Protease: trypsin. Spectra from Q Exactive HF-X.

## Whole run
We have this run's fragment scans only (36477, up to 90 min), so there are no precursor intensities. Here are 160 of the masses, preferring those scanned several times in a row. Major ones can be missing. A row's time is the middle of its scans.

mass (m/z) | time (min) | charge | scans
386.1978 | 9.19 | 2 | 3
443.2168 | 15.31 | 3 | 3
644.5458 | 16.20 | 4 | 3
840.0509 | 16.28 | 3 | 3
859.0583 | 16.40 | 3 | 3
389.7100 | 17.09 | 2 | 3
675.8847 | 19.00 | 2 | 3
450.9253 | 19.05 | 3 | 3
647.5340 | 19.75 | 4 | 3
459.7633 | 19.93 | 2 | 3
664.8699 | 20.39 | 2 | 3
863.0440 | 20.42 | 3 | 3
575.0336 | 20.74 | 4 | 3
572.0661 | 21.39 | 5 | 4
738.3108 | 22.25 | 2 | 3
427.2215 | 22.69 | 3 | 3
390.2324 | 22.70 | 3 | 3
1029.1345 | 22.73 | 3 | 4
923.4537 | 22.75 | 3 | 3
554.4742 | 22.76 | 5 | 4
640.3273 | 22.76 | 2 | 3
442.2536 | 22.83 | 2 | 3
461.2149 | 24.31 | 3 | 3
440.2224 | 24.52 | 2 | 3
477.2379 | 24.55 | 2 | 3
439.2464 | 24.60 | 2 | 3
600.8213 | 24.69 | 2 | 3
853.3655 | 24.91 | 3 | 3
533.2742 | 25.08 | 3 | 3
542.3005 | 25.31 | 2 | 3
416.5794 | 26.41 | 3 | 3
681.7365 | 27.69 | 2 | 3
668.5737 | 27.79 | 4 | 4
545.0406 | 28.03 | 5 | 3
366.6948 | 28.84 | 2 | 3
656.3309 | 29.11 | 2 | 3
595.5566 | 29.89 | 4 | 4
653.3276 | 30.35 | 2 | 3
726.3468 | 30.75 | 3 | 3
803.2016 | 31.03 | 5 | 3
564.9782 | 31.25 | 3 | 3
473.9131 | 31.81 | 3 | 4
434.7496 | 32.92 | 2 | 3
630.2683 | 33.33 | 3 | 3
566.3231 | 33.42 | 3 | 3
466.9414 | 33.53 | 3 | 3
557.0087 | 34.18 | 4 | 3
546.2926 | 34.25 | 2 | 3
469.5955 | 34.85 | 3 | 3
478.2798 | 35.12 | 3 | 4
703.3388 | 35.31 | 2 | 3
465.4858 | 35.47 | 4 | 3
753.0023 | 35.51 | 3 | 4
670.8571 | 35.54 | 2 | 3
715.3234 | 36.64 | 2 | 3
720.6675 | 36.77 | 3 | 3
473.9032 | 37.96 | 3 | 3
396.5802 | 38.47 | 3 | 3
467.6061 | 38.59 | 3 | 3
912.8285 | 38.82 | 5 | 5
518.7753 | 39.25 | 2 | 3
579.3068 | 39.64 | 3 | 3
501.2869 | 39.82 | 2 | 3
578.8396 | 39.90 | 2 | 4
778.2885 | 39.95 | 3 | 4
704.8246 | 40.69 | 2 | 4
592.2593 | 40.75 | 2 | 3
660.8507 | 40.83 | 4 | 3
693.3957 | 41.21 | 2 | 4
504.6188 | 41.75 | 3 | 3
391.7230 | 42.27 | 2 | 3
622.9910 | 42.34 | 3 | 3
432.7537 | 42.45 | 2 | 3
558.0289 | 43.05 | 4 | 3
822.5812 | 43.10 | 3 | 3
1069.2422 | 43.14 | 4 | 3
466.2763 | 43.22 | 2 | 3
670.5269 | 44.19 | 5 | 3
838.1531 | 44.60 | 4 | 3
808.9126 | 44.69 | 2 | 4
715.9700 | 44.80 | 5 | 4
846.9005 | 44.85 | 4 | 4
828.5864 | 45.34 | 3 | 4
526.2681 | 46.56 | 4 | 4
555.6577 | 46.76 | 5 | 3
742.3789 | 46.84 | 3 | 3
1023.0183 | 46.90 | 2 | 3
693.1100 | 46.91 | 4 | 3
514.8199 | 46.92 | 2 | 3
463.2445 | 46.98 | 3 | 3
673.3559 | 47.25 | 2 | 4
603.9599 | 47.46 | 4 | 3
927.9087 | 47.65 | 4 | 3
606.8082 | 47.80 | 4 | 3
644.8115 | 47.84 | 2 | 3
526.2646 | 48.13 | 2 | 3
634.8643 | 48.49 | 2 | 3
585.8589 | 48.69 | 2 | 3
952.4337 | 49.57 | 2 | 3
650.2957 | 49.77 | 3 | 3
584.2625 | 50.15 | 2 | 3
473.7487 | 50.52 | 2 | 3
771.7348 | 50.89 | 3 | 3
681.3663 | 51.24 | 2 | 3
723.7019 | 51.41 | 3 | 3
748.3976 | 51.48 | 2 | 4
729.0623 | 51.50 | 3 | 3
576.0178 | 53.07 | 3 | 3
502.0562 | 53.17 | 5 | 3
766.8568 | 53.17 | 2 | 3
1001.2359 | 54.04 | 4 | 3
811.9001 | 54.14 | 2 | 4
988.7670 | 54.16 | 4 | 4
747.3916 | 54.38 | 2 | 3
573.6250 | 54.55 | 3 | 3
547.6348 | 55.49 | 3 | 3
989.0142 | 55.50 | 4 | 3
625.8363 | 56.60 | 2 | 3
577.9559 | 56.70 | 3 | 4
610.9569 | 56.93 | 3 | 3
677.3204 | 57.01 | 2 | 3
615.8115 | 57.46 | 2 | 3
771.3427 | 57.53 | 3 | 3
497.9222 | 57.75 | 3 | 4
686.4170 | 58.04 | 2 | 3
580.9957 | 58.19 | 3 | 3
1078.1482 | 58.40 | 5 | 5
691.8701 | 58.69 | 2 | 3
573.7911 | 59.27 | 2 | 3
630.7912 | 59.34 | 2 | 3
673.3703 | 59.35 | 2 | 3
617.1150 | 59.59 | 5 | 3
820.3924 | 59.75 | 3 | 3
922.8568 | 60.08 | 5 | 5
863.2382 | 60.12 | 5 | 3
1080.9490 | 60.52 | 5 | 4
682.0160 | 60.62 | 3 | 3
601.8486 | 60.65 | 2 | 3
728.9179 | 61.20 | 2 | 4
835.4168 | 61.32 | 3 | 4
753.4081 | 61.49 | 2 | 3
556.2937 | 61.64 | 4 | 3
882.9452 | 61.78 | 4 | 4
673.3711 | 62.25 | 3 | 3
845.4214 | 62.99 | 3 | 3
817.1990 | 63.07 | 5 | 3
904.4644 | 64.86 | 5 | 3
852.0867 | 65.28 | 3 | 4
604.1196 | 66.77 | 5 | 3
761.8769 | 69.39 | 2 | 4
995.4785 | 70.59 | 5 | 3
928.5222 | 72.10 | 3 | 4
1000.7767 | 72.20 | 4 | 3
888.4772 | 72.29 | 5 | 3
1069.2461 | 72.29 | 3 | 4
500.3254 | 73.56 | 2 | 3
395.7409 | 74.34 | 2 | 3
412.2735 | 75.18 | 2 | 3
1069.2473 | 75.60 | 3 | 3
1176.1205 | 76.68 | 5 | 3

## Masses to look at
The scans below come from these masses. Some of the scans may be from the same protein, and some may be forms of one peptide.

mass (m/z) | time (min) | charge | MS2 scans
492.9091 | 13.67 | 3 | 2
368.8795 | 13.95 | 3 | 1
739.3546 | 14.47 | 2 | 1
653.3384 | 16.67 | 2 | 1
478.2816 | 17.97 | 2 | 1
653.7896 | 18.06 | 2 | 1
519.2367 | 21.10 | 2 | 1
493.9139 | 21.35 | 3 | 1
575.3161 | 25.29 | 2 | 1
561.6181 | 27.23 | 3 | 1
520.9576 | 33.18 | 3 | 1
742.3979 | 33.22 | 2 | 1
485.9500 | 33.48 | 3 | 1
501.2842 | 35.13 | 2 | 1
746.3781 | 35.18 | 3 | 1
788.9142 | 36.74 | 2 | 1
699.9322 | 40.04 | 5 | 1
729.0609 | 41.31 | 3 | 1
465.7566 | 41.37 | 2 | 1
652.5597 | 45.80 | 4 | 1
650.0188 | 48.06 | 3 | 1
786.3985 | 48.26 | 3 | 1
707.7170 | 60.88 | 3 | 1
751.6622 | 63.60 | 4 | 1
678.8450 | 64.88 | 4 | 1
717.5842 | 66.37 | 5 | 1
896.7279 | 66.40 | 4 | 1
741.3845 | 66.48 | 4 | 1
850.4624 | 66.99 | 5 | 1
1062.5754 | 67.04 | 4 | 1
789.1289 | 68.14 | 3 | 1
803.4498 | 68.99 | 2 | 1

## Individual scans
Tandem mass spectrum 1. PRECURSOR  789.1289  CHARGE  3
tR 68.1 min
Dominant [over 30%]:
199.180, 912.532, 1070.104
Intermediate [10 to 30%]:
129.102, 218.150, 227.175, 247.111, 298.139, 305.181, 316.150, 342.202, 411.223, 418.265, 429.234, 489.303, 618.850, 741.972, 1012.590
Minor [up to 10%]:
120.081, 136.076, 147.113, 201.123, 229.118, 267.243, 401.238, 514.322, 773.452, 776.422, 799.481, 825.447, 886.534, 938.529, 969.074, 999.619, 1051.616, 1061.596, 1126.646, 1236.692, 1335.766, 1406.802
Candidate: LLDSLPEDTRLILLNAVALSAK - 99%
Fragment ions:
* 147.113 = y1
* 218.150 = y2
* 305.181 = y3
* 418.265 = y4
* 489.303 = y5
* 773.452 = y8
* 886.534 = y9
* 999.619 = y10
* 741.972 = y14 2+
* 799.481 = y15 2+
* 912.532 = y17 2+
* 969.074 = y18 2+
* 1012.590 = y19 2+
* 1070.104 = y20 2+
* 1126.646 = y21 2+
* 227.175 = b2
* 342.202 = b3
* 429.234 = b4
* 129.102 = y1-H2O
* 201.123 = y2-NH3
* 401.238 = y4-NH3
* 1061.596 = y20-NH3 2+
* 411.223 = b4-H2O
* 199.180 = a2
* 229.118 = int LD
* 298.139 = int LDS-H2O
* 316.150 = int LDS

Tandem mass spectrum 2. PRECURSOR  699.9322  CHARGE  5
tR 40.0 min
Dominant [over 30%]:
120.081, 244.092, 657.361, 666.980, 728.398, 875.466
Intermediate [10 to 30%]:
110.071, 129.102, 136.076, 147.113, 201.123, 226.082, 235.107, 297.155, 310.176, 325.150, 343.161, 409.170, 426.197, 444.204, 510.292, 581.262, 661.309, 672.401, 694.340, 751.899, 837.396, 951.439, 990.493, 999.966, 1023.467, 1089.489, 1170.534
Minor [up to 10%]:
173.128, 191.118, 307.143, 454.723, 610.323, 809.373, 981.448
Candidate: ENVTPEEQHKGTSVDGHSLASSNTDFAFSLYK - 90%
Fragment ions:
* 147.113 = y1
* 310.176 = y2
* 510.292 = y4
* 657.361 = y5
* 728.398 = y6
* 875.466 = y7
* 990.493 = y8
* 244.092 = b2
* 343.161 = b3
* 444.204 = b4
* 129.102 = y1-H2O
* 226.082 = b2-H2O
* 325.150 = b3-H2O
* 426.197 = b4-H2O
* 173.128 = int VT-CO
* 201.123 = int VT
* 235.107 = int FS
* 110.071 = imm(H)
* 120.081 = imm(F)
* 136.076 = imm(Y)

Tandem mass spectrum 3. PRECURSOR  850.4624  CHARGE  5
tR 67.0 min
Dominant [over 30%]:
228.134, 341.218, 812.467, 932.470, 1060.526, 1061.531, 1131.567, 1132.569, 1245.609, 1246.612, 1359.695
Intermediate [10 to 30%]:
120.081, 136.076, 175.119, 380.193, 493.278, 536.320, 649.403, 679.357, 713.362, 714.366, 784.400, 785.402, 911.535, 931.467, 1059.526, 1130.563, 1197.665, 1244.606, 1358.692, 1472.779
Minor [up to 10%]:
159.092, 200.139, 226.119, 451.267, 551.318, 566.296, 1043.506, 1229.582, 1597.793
Candidate: IEHLWPQGPSTVDAAFLWDKKLYLIQGTQVYIFLTR at M+1 - 85%; else none of these - 15%
Fragment ions:
* 175.119 = y1
* 536.320 = y4
* 649.403 = y5
* 812.467 = y6
* 911.535 = y7
* 1197.665 = y10
* 380.193 = b3
* 493.278 = b4
* 679.357 = b5
* 1246.612 = b11
* 120.081 = imm(F)
* 136.076 = imm(Y)
* 159.092 = imm(W)

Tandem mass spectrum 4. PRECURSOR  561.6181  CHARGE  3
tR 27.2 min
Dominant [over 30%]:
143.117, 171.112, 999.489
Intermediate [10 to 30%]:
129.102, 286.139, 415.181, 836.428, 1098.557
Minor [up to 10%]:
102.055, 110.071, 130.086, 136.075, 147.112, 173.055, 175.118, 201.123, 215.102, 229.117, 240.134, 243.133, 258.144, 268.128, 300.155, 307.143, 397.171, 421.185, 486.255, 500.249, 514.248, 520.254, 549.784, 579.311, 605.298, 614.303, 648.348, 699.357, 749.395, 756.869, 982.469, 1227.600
Candidate: AVDGIEVYSTKVNC(+57.02)K - 99%
Fragment ions:
* 147.112 = y1
* 307.143 = y2
* 421.185 = y3
* 520.254 = y4
* 648.348 = y5
* 749.395 = y6
* 836.428 = y7
* 999.489 = y8
* 500.249 = y8 2+
* 1098.557 = y9
* 549.784 = y9 2+
* 1227.600 = y10
* 614.303 = y10 2+
* 699.357 = y12 2+
* 756.869 = y13 2+
* 171.112 = b2
* 286.139 = b3
* 129.102 = y1-H2O
* 130.086 = y1-NH3
* 982.469 = y8-NH3
* 605.298 = y10-H2O 2+
* 268.128 = b3-H2O
* 143.117 = a2
* 258.144 = a3
* 173.055 = int DG
* 201.123 = int EV-CO
* 215.102 = int VD
* 229.117 = int EV
* 243.133 = int IE
* 300.155 = int GIE
* 415.181 = int DGIE
* 102.055 = imm(E)
* 136.075 = imm(Y)

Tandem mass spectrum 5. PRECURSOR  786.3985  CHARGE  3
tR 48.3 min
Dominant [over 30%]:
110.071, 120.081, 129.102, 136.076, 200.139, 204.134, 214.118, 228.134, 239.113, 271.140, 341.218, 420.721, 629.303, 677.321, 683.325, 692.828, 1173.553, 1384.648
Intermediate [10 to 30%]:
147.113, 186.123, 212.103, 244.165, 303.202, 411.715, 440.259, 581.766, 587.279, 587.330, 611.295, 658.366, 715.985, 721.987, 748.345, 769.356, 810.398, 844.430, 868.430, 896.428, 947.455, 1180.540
Candidate: NILVQLYEPNPEHSGYLNEK - 90%
Fragment ions:
* 147.113 = y1
* 810.398 = y7
* 947.455 = y8
* 1173.553 = y10
* 587.279 = y10 2+
* 1384.648 = y12
* 692.828 = y12 2+
* 228.134 = b2
* 341.218 = b3
* 129.102 = y1-H2O
* 748.345 = y13-H2O 2+
* 200.139 = a2
* 212.103 = int PN
* 110.071 = imm(H)
* 136.076 = imm(Y)

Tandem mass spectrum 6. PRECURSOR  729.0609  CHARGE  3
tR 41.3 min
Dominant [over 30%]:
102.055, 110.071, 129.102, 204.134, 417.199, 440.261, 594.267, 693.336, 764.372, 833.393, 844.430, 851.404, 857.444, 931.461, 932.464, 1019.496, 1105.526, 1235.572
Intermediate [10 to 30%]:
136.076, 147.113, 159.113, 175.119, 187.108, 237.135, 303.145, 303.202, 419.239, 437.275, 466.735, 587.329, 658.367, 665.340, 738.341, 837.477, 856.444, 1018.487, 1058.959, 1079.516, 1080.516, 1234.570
Candidate: unknown

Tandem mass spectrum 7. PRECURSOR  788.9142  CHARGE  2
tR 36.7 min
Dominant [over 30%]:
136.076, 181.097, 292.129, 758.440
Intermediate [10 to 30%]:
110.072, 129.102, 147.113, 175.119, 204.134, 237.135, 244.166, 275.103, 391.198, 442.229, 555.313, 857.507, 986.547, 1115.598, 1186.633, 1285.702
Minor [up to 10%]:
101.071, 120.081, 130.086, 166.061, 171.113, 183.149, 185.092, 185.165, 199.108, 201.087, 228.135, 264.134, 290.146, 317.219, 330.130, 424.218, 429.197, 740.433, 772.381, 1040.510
Candidate: YQVAEEVPSGTVIGK - 99%
Fragment ions:
* 147.113 = y1
* 204.134 = y2
* 317.219 = y3
* 758.440 = y8
* 857.507 = y9
* 986.547 = y10
* 1115.598 = y11
* 1186.633 = y12
* 1285.702 = y13
* 292.129 = b2
* 391.198 = b3
* 129.102 = y1-H2O
* 130.086 = y1-NH3
* 740.433 = y8-H2O
* 275.103 = b2-NH3
* 264.134 = a2
* 171.113 = int VA
* 185.092 = int PS
* 201.087 = int AE
* 228.135 = int QV
* 330.130 = int AEE
* 429.197 = int VAEE
* 442.229 = int PSGTV
* 555.313 = int PSGTVI
* 101.071 = imm(Q)
* 136.076 = imm(Y)

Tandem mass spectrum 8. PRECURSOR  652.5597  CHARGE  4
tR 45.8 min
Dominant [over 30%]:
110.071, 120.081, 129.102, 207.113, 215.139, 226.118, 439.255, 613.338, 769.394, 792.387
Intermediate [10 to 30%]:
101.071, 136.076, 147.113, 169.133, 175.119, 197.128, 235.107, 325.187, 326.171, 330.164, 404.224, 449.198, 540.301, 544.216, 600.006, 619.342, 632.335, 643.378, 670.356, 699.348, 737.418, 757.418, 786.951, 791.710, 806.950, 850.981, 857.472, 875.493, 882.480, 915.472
Candidate: SFDYHQFVDETNNKIHEVTQR - 90%
Fragment ions:
* 175.119 = y1
* 404.224 = y3
* 632.335 = y5
* 769.394 = y6
* 882.480 = y7
* 670.356 = y11 2+
* 792.387 = y13 2+
* 791.710 = y19 3+
* 235.107 = b2
* 207.113 = a2
* 330.164 = int EVT
* 544.216 = int DYHQ
* 101.071 = imm(Q)
* 110.071 = imm(H)
* 120.081 = imm(F)
* 136.076 = imm(Y)

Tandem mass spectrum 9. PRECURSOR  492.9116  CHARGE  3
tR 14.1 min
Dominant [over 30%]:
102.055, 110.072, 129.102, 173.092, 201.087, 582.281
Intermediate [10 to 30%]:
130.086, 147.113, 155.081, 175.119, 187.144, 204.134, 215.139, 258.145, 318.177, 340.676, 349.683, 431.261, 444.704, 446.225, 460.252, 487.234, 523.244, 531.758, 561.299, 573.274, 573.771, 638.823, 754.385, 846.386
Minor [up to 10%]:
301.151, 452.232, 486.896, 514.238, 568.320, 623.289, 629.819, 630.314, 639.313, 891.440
Candidate: AEITGNHDAHLNGK - 99%
Fragment ions:
* 147.113 = y1
* 204.134 = y2
* 318.177 = y3
* 431.261 = y4
* 568.320 = y5
* 754.385 = y7
* 891.440 = y8
* 446.225 = y8 2+
* 531.758 = y10 2+
* 582.281 = y11 2+
* 638.823 = y12 2+
* 201.087 = b2
* 129.102 = y1-H2O
* 130.086 = y1-NH3
* 301.151 = y3-NH3
* 523.244 = y10-NH3 2+
* 573.274 = y11-H2O 2+
* 573.771 = y11-NH3 2+
* 629.819 = y12-H2O 2+
* 630.314 = y12-NH3 2+
* 173.092 = a2
* 487.234 = precursor-NH3 3+
* 187.144 = int IT-CO
* 215.139 = int IT
* 102.055 = imm(E)
* 110.072 = imm(H)

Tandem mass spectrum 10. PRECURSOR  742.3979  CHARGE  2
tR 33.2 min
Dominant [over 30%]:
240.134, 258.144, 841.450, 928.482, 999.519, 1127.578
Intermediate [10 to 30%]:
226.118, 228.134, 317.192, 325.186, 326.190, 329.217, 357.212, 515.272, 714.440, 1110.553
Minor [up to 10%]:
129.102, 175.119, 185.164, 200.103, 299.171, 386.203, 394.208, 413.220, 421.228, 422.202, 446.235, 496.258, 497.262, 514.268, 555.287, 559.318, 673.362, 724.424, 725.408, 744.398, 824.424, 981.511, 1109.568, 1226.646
Candidate: GSLVQASPANLEAAR - 99%
Fragment ions:
* 175.119 = y1
* 317.192 = y3
* 446.235 = y4
* 559.318 = y5
* 673.362 = y6
* 744.398 = y7
* 841.450 = y8
* 421.228 = y8 2+
* 928.482 = y9
* 999.519 = y10
* 1127.578 = y11
* 1226.646 = y12
* 258.144 = b3
* 357.212 = b4
* 824.424 = y8-NH3
* 981.511 = y10-H2O
* 1109.568 = y11-H2O
* 1110.553 = y11-NH3
* 555.287 = y11-H2O 2+
* 240.134 = b3-H2O
* 329.217 = a4
* 200.103 = int QA
* 228.134 = int VQ
* 299.171 = int VQA
* 386.203 = int VQAS

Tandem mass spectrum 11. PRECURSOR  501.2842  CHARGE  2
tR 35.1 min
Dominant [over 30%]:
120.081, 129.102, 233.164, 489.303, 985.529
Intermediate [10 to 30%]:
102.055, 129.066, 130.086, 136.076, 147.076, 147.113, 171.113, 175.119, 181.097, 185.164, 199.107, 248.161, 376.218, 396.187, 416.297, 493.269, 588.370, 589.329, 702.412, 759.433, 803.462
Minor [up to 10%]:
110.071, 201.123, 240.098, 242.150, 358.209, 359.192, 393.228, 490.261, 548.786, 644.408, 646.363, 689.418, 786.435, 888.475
Candidate: (+27.99)-VANTVIQTK - 85%; else none of these - 15%
Fragment ions:
* 147.113 = y1
* 248.161 = y2
* 376.218 = y3
* 489.303 = y4
* 588.370 = y5
* 689.418 = y6
* 803.462 = y7
* 199.107 = b2
* 129.102 = y1-H2O
* 130.086 = y1-NH3
* 358.209 = y3-H2O
* 359.192 = y3-NH3
* 786.435 = y7-NH3
* 393.228 = y7-H2O 2+
* 181.097 = b2-H2O
* 396.187 = b4-H2O
* 171.113 = a2

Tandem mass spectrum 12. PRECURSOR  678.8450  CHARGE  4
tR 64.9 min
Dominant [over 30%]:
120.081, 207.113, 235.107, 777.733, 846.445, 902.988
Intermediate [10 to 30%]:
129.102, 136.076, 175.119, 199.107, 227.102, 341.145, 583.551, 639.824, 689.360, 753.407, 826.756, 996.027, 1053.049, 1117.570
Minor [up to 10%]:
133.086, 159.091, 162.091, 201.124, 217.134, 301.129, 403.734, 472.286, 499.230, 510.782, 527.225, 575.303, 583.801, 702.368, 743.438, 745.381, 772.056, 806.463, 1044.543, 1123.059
Candidate: SFFPENWLWKVEEVDRFSQLR - 99%
Fragment ions:
* 175.119 = y1
* 806.463 = y6
* 403.734 = y6 2+
* 510.782 = y8 2+
* 575.303 = y9 2+
* 639.824 = y10 2+
* 689.360 = y11 2+
* 753.407 = y12 2+
* 846.445 = y13 2+
* 902.988 = y14 2+
* 996.027 = y15 2+
* 1053.049 = y16 2+
* 702.368 = y16 3+
* 1117.570 = y17 2+
* 745.381 = y17 3+
* 777.733 = y18 3+
* 583.551 = y18 4+
* 826.756 = y19 3+
* 235.107 = b2
* 1044.543 = y16-NH3 2+
* 207.113 = a2
* 199.107 = int PE-CO
* 227.102 = int PE
* 301.129 = int NW
* 341.145 = int PEN
* 527.225 = int PENW
* 120.081 = imm(F)
* 159.091 = imm(W)
* 583.801 = y18 4+ isotope

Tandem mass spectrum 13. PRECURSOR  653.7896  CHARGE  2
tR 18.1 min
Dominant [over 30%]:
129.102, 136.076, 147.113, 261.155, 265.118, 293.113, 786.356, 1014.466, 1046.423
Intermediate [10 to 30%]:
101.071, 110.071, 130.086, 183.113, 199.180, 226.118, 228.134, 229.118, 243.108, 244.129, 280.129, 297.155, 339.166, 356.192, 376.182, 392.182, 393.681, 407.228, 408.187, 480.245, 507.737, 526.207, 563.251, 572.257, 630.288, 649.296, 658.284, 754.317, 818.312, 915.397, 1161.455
Candidate: YEVEHC(+57.02)LDNK - 99%
Fragment ions:
* 147.113 = y1
* 261.155 = y2
* 376.182 = y3
* 649.296 = y5
* 786.356 = y6
* 393.681 = y6 2+
* 915.397 = y7
* 1014.466 = y8
* 507.737 = y8 2+
* 572.257 = y9 2+
* 293.113 = b2
* 392.182 = b3
* 658.284 = b5
* 818.312 = b6
* 1046.423 = b8
* 129.102 = y1-H2O
* 130.086 = y1-NH3
* 244.129 = y2-NH3
* 563.251 = y9-H2O 2+
* 265.118 = a2
* 630.288 = a5
* 229.118 = int EV
* 526.207 = int VEHC(+57.02)
* 110.071 = imm(H)
* 136.076 = imm(Y)

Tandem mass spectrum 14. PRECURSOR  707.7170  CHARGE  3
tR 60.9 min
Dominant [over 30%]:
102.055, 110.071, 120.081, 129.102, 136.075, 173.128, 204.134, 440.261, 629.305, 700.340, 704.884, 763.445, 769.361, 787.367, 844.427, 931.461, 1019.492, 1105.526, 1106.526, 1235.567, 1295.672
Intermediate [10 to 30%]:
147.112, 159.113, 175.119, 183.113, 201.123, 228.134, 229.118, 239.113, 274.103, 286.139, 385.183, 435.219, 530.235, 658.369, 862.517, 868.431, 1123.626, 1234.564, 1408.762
Candidate: LNSGEVIIGDGGFVFALEKR - 90%
Fragment ions:
* 175.119 = y1
* 763.445 = y6
* 862.517 = y7
* 1123.626 = y10
* 1295.672 = y12
* 1408.762 = y13
* 704.884 = y13 2+
* 228.134 = b2
* 274.103 = int SGE
* 286.139 = int GEV
* 102.055 = imm(E)
* 120.081 = imm(F)
Probably co-isolated: HTFSGVASVESSSGEAFHVGK (3+, m/z 707.34): y1 147.112, y2 204.134, b2 239.113, y4 440.261, b5 530.235, b6 629.305, y6 658.369, b7 700.340, y8 844.427, y9 931.461, y11 1105.526, y12 1234.564

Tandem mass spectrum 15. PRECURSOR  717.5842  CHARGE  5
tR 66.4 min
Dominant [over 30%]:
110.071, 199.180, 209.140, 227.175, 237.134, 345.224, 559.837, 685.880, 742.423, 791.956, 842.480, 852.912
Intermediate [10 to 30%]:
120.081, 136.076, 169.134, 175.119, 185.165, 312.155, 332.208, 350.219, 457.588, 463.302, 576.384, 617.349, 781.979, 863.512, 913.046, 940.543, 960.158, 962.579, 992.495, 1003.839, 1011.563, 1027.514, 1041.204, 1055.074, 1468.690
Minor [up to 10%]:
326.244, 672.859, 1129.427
Candidate: HVIIIMTDGLHNMGGDPVTVIHDIRYLLDIGR - 90%
Fragment ions:
* 175.119 = y1
* 345.224 = y3
* 559.837 = y9 2+
* 617.349 = y10 2+
* 685.880 = y11 2+
* 457.588 = y11 3+
* 742.423 = y12 2+
* 791.956 = y13 2+
* 842.480 = y14 2+
* 940.543 = y16 2+
* 1055.074 = y19 2+
* 1041.204 = y28 3+
* 237.134 = b2
* 350.219 = b3
* 463.302 = b4
* 576.384 = b5
* 672.859 = b12 2+
* 852.912 = b16 2+
* 332.208 = b3-H2O
* 992.495 = b19-H2O 2+
* 209.140 = a2
* 199.180 = int II-CO
* 227.175 = int II
* 312.155 = int DPV
* 326.244 = int VII
* 110.071 = imm(H)
* 136.076 = imm(Y)

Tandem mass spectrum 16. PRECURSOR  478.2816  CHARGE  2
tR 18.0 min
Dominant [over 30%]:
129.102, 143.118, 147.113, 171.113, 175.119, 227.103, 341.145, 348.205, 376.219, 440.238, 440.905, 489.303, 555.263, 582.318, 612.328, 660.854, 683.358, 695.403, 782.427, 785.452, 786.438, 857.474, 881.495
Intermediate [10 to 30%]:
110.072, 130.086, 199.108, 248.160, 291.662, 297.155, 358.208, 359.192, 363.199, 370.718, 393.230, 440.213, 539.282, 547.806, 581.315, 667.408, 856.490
Against scan 11, the neutral mass is about 46.01 Da lighter. The peaks in common include that scan's y1, y2, y3 and y4.
Candidate: VANT(-18.01)VIQTK - 85%; else none of these - 15%
Fragment ions:
* 147.113 = y1
* 248.160 = y2
* 376.219 = y3
* 489.303 = y4
* 785.452 = y7
* 393.230 = y7 2+
* 856.490 = y8
* 171.113 = b2
* 129.102 = y1-H2O
* 130.086 = y1-NH3
* 358.208 = y3-H2O
* 359.192 = y3-NH3
* 143.118 = a2
* 297.155 = int NT(-18.01)V

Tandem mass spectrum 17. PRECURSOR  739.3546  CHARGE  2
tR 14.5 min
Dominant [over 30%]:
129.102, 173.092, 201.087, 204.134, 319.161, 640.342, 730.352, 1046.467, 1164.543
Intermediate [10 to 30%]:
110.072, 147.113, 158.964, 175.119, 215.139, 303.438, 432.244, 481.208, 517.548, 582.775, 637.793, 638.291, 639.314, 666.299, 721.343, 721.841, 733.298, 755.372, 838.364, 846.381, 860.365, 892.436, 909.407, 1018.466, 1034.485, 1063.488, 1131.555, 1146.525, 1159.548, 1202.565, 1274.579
Compared with scan 9, the neutral mass is about 0.98 Da heavier. The peaks in common include scan 9's b2, y1 and y2. Shifted by that mass, divided by the ion's charge: scan 9's y3 to 319.161, y4 to 432.244, y7 to 755.372, y8 to 892.436, y11 2+ to 582.775.
Candidate: AEITGNHDAHLN(+0.98)GK - 99%
Fragment ions:
* 147.113 = y1
* 204.134 = y2
* 319.161 = y3
* 432.244 = y4
* 640.342 = y6
* 755.372 = y7
* 892.436 = y8
* 1063.488 = y10
* 1164.543 = y11
* 582.775 = y11 2+
* 639.314 = y12 2+
* 201.087 = b2
* 838.364 = b8
* 909.407 = b9
* 1046.467 = b10
* 1159.548 = b11
* 1274.579 = b12
* 637.793 = b12 2+
* 666.299 = b13 2+
* 129.102 = y1-H2O
* 1146.525 = y11-H2O
* 173.092 = a2
* 1018.466 = a10
* 1131.555 = a11
* 730.352 = precursor-H2O 2+
* 215.139 = int IT
* 110.072 = imm(H)
* 638.291 = b12 2+ isotope

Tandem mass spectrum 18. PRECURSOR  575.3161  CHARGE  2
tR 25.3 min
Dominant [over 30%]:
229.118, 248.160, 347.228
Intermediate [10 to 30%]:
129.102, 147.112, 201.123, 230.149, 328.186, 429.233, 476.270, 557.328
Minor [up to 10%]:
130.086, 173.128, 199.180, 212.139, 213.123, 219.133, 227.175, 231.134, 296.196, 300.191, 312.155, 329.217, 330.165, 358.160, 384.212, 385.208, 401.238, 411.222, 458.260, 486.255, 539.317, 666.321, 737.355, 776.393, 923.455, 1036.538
Candidate: ILSVANQYNK - 90%
Fragment ions:
* 147.112 = y1
* 666.321 = y5
* 737.355 = y6
* 923.455 = y8
* 1036.538 = y9
* 227.175 = b2
* 129.102 = y1-H2O
* 130.086 = y1-NH3
* 296.196 = b3-H2O
* 199.180 = a2

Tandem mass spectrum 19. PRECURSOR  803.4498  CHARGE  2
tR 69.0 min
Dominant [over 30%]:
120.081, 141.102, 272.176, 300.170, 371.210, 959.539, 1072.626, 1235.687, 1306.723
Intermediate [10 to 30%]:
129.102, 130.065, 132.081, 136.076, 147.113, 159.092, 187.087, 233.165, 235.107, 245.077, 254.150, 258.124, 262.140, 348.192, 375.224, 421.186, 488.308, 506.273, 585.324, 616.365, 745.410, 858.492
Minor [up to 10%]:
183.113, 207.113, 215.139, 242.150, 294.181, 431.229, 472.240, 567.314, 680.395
Candidate: LWAYLTIEQLLDK - 99%
Fragment ions:
* 147.113 = y1
* 262.140 = y2
* 375.224 = y3
* 488.308 = y4
* 616.365 = y5
* 745.410 = y6
* 858.492 = y7
* 959.539 = y8
* 1072.626 = y9
* 1235.687 = y10
* 1306.723 = y11
* 300.170 = b2
* 371.210 = b3
* 129.102 = y1-H2O
* 272.176 = a2
* 207.113 = int AY-CO
* 215.139 = int LT
* 235.107 = int AY
* 242.150 = int QL
* 258.124 = int WA
* 348.192 = int AYL
* 421.186 = int WAY
* 472.240 = int TIEQ
* 136.076 = imm(Y)
* 159.092 = imm(W)

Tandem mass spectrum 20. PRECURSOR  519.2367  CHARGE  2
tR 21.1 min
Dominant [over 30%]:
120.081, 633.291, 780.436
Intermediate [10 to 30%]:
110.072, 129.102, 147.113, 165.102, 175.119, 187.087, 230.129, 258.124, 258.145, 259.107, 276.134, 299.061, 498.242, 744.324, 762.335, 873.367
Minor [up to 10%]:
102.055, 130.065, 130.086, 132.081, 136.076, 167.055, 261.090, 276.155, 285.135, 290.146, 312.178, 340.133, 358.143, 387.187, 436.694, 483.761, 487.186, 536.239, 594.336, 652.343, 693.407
Candidate: FQEPMEEK - 99%
Fragment ions:
* 147.113 = y1
* 276.155 = y2
* 536.239 = y4
* 633.291 = y5
* 762.335 = y6
* 276.134 = b2
* 129.102 = y1-H2O
* 130.086 = y1-NH3
* 258.145 = y2-H2O
* 387.187 = y3-H2O
* 744.324 = y6-H2O
* 873.367 = y7-NH3
* 436.694 = y7-H2O 2+
* 258.124 = b2-H2O
* 259.107 = b2-NH3
* 261.090 = int ME
* 340.133 = int EPM-H2O
* 358.143 = int EPM
* 487.186 = int EPME
* 102.055 = imm(E)
* 120.081 = imm(F)

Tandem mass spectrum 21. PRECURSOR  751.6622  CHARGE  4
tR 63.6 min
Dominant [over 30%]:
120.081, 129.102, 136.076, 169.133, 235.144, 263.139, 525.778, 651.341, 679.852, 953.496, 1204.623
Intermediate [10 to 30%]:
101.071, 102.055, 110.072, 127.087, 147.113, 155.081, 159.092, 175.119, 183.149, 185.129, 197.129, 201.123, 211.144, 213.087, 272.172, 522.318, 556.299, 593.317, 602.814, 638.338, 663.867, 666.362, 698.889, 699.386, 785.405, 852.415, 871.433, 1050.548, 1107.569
Candidate: VYLGGGLKLLN(+0.98)GTPLFGPPGPPAAASPFHR at M+1 - 90%
Fragment ions:
* 175.119 = y1
* 556.299 = y4
* 785.405 = y7
* 953.496 = y9
* 1050.548 = y10
* 525.778 = y10 2+
* 1107.569 = y11
* 1204.623 = y12
* 602.814 = y12 2+
* 651.341 = y13 2+
* 679.852 = y14 2+
* 263.139 = b2
* 235.144 = a2
* 127.087 = int GP-CO
* 155.081 = int GP
* 183.149 = int PL-CO
* 211.144 = int PL
* 110.072 = imm(H)
* 120.081 = imm(F)
* 136.076 = imm(Y)

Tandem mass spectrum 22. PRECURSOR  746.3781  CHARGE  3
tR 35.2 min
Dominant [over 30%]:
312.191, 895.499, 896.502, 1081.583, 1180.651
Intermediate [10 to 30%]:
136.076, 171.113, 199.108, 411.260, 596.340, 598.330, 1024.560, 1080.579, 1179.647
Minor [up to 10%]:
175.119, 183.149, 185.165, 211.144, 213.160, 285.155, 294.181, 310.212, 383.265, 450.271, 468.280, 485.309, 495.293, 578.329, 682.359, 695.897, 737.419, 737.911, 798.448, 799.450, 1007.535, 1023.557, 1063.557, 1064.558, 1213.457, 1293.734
Candidate: GHLVVAGVSDQGSEEEAGQVLR - 60%; else none of these - 40%
Fragment ions:
* 175.119 = y1
* 1063.557 = b11

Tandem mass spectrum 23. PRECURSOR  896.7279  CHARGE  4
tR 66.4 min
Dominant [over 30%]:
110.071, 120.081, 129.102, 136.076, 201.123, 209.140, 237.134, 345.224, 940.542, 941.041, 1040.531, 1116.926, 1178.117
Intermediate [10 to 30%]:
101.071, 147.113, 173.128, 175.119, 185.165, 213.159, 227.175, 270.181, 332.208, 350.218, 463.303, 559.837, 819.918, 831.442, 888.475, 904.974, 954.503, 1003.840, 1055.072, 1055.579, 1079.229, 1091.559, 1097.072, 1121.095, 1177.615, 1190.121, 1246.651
Same neutral mass as scan 15, in a different charge state and at about the same time. Shared peaks include that scan's b2, b3, b4, y1, y3, y9 2+, y16 2+ and y19 2+.
Candidate: HVIIIMTDGLHNMGGDPVTVIHDIRYLLDIGR - 90%
Fragment ions:
* 175.119 = y1
* 345.224 = y3
* 559.837 = y9 2+
* 940.542 = y16 2+
* 1055.072 = y19 2+
* 1177.615 = y21 2+
* 237.134 = b2
* 350.218 = b3
* 463.303 = b4
* 332.208 = b3-H2O
* 209.140 = a2
* 173.128 = int VT-CO
* 185.165 = int VI-CO
* 201.123 = int VT
* 213.159 = int VI
* 227.175 = int II
* 110.071 = imm(H)
* 136.076 = imm(Y)
* 941.041 = y16 2+ isotope
* 1055.579 = y19 2+ isotope
* 1178.117 = y21 2+ isotope

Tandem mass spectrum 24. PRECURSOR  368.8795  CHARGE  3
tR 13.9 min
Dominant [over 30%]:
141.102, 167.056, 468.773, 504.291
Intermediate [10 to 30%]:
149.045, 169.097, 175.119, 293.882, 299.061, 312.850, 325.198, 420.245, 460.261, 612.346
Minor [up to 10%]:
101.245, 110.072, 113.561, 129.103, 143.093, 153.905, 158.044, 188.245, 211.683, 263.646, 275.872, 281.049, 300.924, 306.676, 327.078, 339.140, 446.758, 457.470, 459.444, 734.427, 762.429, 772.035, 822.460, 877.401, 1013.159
Candidate: PAPARPPTAAR - 99%
Fragment ions:
* 175.119 = y1
* 612.346 = y6
* 306.676 = y6 2+
* 420.245 = y8 2+
* 468.773 = y9 2+
* 312.850 = y9 3+
* 504.291 = y10 2+
* 169.097 = b2
* 822.460 = y8-NH3
* 460.261 = y9-NH3 2+
* 141.102 = a2
* 325.198 = int PAR

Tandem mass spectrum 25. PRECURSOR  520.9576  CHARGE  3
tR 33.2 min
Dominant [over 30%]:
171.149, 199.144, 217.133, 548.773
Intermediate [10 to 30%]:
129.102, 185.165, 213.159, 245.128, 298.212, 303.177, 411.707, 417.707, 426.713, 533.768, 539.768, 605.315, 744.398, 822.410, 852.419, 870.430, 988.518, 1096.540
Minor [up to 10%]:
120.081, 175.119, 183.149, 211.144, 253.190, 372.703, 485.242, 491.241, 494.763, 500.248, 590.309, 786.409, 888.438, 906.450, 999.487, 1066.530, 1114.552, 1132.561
Candidate: no reliable match

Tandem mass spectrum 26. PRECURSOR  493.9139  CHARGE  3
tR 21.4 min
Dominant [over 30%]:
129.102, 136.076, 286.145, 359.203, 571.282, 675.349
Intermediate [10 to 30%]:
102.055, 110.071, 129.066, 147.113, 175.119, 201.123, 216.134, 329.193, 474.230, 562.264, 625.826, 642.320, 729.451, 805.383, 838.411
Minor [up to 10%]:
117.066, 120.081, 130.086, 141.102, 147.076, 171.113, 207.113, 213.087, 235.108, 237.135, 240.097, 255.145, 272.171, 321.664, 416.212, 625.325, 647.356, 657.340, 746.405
Candidate: KMTGSGIYAPDSPR - 99%
Fragment ions:
* 175.119 = y1
* 272.171 = y2
* 359.203 = y3
* 474.230 = y4
* 571.282 = y5
* 286.145 = y5 2+
* 642.320 = y6
* 321.664 = y6 2+
* 805.383 = y7
* 562.264 = b6
* 675.349 = b7
* 838.411 = b8
* 255.145 = y2-NH3
* 657.340 = b7-H2O
* 647.356 = a7
* 171.113 = int GI
* 207.113 = int YA-CO
* 213.087 = int PD
* 235.108 = int YA
* 136.076 = imm(Y)

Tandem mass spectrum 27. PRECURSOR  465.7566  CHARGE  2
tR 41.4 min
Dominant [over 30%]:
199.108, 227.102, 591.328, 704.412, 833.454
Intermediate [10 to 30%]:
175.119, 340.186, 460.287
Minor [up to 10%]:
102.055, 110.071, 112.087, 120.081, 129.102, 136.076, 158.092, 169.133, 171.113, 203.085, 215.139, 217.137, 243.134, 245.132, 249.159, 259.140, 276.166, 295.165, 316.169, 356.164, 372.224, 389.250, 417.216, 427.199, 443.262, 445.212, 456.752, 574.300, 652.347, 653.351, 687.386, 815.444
Candidate: PELMALTR - 99%
Fragment ions:
* 175.119 = y1
* 276.166 = y2
* 389.250 = y3
* 460.287 = y4
* 591.328 = y5
* 704.412 = y6
* 833.454 = y7
* 227.102 = b2
* 340.186 = b3
* 158.092 = y1-NH3
* 259.140 = y2-NH3
* 372.224 = y3-NH3
* 443.262 = y4-NH3
* 574.300 = y5-NH3
* 687.386 = y6-NH3
* 815.444 = y7-H2O
* 199.108 = a2
* 456.752 = precursor-H2O 2+
* 203.085 = int MA
* 215.139 = int LT
* 217.137 = int LM-CO
* 243.134 = int EL
* 245.132 = int LM
* 316.169 = int LMA
* 417.216 = int MALT
* 445.212 = int ELMA
* 102.055 = imm(E)
* 112.087 = imm(R-NH3)

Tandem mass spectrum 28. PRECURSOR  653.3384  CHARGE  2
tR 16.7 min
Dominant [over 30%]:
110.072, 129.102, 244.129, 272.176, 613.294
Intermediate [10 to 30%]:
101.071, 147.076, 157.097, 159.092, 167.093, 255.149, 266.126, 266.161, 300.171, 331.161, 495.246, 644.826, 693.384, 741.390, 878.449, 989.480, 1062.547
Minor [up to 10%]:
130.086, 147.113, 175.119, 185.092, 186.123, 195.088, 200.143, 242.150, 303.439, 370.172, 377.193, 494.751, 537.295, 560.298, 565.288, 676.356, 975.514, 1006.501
Candidate: WLQHKPGQSPQ - 99%
Fragment ions:
* 147.076 = y1
* 244.129 = y2
* 331.161 = y3
* 613.294 = y6
* 741.390 = y7
* 878.449 = y8
* 1006.501 = y9
* 560.298 = y10 2+
* 300.171 = b2
* 565.288 = b4
* 693.384 = b5
* 975.514 = b8
* 1062.547 = b9
* 989.480 = y9-NH3
* 494.751 = y9-H2O 2+
* 495.246 = y9-NH3 2+
* 676.356 = b5-NH3
* 272.176 = a2
* 537.295 = a4
* 644.826 = precursor-NH3 2+
* 157.097 = int SP-CO
* 185.092 = int SP
* 242.150 = int LQ
* 266.126 = int QH
* 266.161 = int HK
* 370.172 = int PGQS
* 101.071 = imm(Q)
* 110.072 = imm(H)
* 159.092 = imm(W)

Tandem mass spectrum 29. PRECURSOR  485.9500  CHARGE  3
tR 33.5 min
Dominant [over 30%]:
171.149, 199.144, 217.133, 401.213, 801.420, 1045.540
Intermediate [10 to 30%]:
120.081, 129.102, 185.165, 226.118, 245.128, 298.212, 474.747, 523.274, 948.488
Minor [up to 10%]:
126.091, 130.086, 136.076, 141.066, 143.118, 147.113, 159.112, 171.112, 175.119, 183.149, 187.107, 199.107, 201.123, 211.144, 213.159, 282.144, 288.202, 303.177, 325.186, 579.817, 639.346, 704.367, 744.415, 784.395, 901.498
Candidate: VVVLPFPSK(+57.02)EQR - 60%; else VVVLPFPSKE(+57.02)QR - 15%; else none of these - 25%
Localization is not certain.
Fragment ions, taking the likeliest candidate:
* 175.119 = y1
* 303.177 = y2
* 704.367 = y5
* 801.420 = y6
* 401.213 = y6 2+
* 948.488 = y7
* 474.747 = y7 2+
* 1045.540 = y8
* 523.274 = y8 2+
* 579.817 = y9 2+
* 199.144 = b2
* 298.212 = b3
* 784.395 = y6-NH3
* 171.149 = a2
* 183.149 = int LP-CO
* 185.165 = int VL-CO
* 211.144 = int LP
* 213.159 = int VL
* 217.133 = int PF-CO
* 245.128 = int PF
* 120.081 = imm(F)

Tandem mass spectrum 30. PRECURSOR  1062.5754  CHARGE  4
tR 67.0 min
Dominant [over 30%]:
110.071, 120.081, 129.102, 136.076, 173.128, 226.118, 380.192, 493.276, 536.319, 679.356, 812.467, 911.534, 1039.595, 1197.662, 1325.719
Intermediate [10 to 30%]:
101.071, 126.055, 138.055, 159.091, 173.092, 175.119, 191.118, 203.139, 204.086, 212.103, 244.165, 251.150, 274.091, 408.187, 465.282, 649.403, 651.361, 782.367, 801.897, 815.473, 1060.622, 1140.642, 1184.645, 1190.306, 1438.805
Candidate: IEHLWPQGPSTVDAAFLWDKKLYLIQGTQVYIFLTR - 90%
Fragment ions:
* 175.119 = y1
* 536.319 = y4
* 649.403 = y5
* 812.467 = y6
* 911.534 = y7
* 1039.595 = y8
* 1140.642 = y9
* 1197.662 = y10
* 1325.719 = y11
* 1438.805 = y12
* 1190.306 = y31 3+
* 380.192 = b3
* 493.276 = b4
* 679.356 = b5
* 801.897 = b15 2+
* 465.282 = a4
* 651.361 = a5
* 226.118 = int PQ
* 251.150 = int HL
* 101.071 = imm(Q)
* 110.071 = imm(H)
* 120.081 = imm(F)
* 136.076 = imm(Y)
* 159.091 = imm(W)

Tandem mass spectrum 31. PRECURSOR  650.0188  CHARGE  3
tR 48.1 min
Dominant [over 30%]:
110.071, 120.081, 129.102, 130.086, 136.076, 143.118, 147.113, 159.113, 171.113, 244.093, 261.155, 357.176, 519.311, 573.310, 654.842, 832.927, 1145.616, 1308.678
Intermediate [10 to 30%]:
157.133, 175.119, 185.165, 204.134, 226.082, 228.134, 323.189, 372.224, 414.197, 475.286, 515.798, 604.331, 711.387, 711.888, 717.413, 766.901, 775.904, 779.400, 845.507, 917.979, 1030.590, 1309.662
Candidate: IGLNELYN(+0.98)GQKLETIGGK - 99%
Fragment ions:
* 147.113 = y1
* 204.134 = y2
* 261.155 = y3
* 475.286 = y5
* 604.331 = y6
* 717.413 = y7
* 845.507 = y8
* 1030.590 = y10
* 515.798 = y10 2+
* 1145.616 = y11
* 573.310 = y11 2+
* 1308.678 = y12
* 654.842 = y12 2+
* 711.387 = y13 2+
* 775.904 = y14 2+
* 832.927 = y15 2+
* 917.979 = y17 2+
* 171.113 = b2
* 129.102 = y1-H2O
* 130.086 = y1-NH3
* 766.901 = y14-H2O 2+
* 779.400 = b14-NH3 2+
* 143.118 = a2
* 226.082 = int NE-H2O
* 228.134 = int LN
* 244.093 = int NE
* 357.176 = int LNE
* 414.197 = int GLNE
* 136.076 = imm(Y)
* 711.888 = y13 2+ isotope

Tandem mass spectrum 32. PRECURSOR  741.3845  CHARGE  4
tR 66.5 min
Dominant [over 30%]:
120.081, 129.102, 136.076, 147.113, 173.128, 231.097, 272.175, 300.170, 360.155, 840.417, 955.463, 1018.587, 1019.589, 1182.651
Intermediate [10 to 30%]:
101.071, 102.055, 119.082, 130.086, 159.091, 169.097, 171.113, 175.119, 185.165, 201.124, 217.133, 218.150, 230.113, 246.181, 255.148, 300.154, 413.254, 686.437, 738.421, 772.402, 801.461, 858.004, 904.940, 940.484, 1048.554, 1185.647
Candidate: WLIPFDPALTEMDTFYLDKYKEVK - 90%
Fragment ions:
* 147.113 = y1
* 246.181 = y2
* 1185.647 = y9
* 840.417 = y13 2+
* 904.940 = y14 2+
* 955.463 = y15 2+
* 300.170 = b2
* 413.254 = b3
* 772.402 = b6
* 940.484 = b8
* 129.102 = y1-H2O
* 130.086 = y1-NH3
* 272.175 = a2
* 169.097 = int PA
* 231.097 = int TE
* 360.155 = int PFD
* 102.055 = imm(E)
* 120.081 = imm(F)
* 136.076 = imm(Y)
* 159.091 = imm(W)

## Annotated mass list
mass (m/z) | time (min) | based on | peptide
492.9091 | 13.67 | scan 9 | AEITGNHDAHLNGK
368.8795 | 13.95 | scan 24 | PAPARPPTAAR
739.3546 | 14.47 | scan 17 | AEITGNHDAHLN(+0.98)GK
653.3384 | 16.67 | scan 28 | WLQHKPGQSPQ
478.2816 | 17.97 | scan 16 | VANT(-18.01)VIQTK
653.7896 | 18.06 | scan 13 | YEVEHC(+57.02)LDNK
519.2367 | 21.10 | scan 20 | FQEPMEEK
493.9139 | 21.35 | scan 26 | KMTGSGIYAPDSPR
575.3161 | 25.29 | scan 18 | ILSVANQYNK
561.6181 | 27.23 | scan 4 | AVDGIEVYSTKVNC(+57.02)K
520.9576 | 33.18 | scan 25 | unassigned
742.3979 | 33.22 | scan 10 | GSLVQASPANLEAAR
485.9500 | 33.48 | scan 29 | VVVLPFPSK(+57.02)EQR (uncertain)
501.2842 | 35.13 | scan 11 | (+27.99)-VANTVIQTK
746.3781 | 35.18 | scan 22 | GHLVVAGVSDQGSEEEAGQVLR (uncertain)
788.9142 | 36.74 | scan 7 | YQVAEEVPSGTVIGK
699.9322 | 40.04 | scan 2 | ENVTPEEQHKGTSVDGHSLASSNTDFAFSLYK
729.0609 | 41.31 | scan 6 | unassigned
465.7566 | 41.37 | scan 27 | PELMALTR
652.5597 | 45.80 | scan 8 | SFDYHQFVDETNNKIHEVTQR
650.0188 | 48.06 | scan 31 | IGLNELYN(+0.98)GQKLETIGGK
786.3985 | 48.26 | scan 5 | NILVQLYEPNPEHSGYLNEK
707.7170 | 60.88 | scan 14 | LNSGEVIIGDGGFVFALEKR
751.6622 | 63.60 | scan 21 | VYLGGGLKLLN(+0.98)GTPLFGPPGPPAAASPFHR at M+1
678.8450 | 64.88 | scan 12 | SFFPENWLWKVEEVDRFSQLR
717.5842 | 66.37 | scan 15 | HVIIIMTDGLHNMGGDPVTVIHDIRYLLDIGR
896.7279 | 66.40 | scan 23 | HVIIIMTDGLHNMGGDPVTVIHDIRYLLDIGR
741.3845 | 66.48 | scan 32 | WLIPFDPALTEMDTFYLDKYKEVK
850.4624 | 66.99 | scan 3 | IEHLWPQGPSTVDAAFLWDKKLYLIQGTQVYIFLTR at M+1
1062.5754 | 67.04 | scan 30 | IEHLWPQGPSTVDAAFLWDKKLYLIQGTQVYIFLTR
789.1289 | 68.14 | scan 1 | LLDSLPEDTRLILLNAVALSAK
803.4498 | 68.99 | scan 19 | LWAYLTIEQLLDK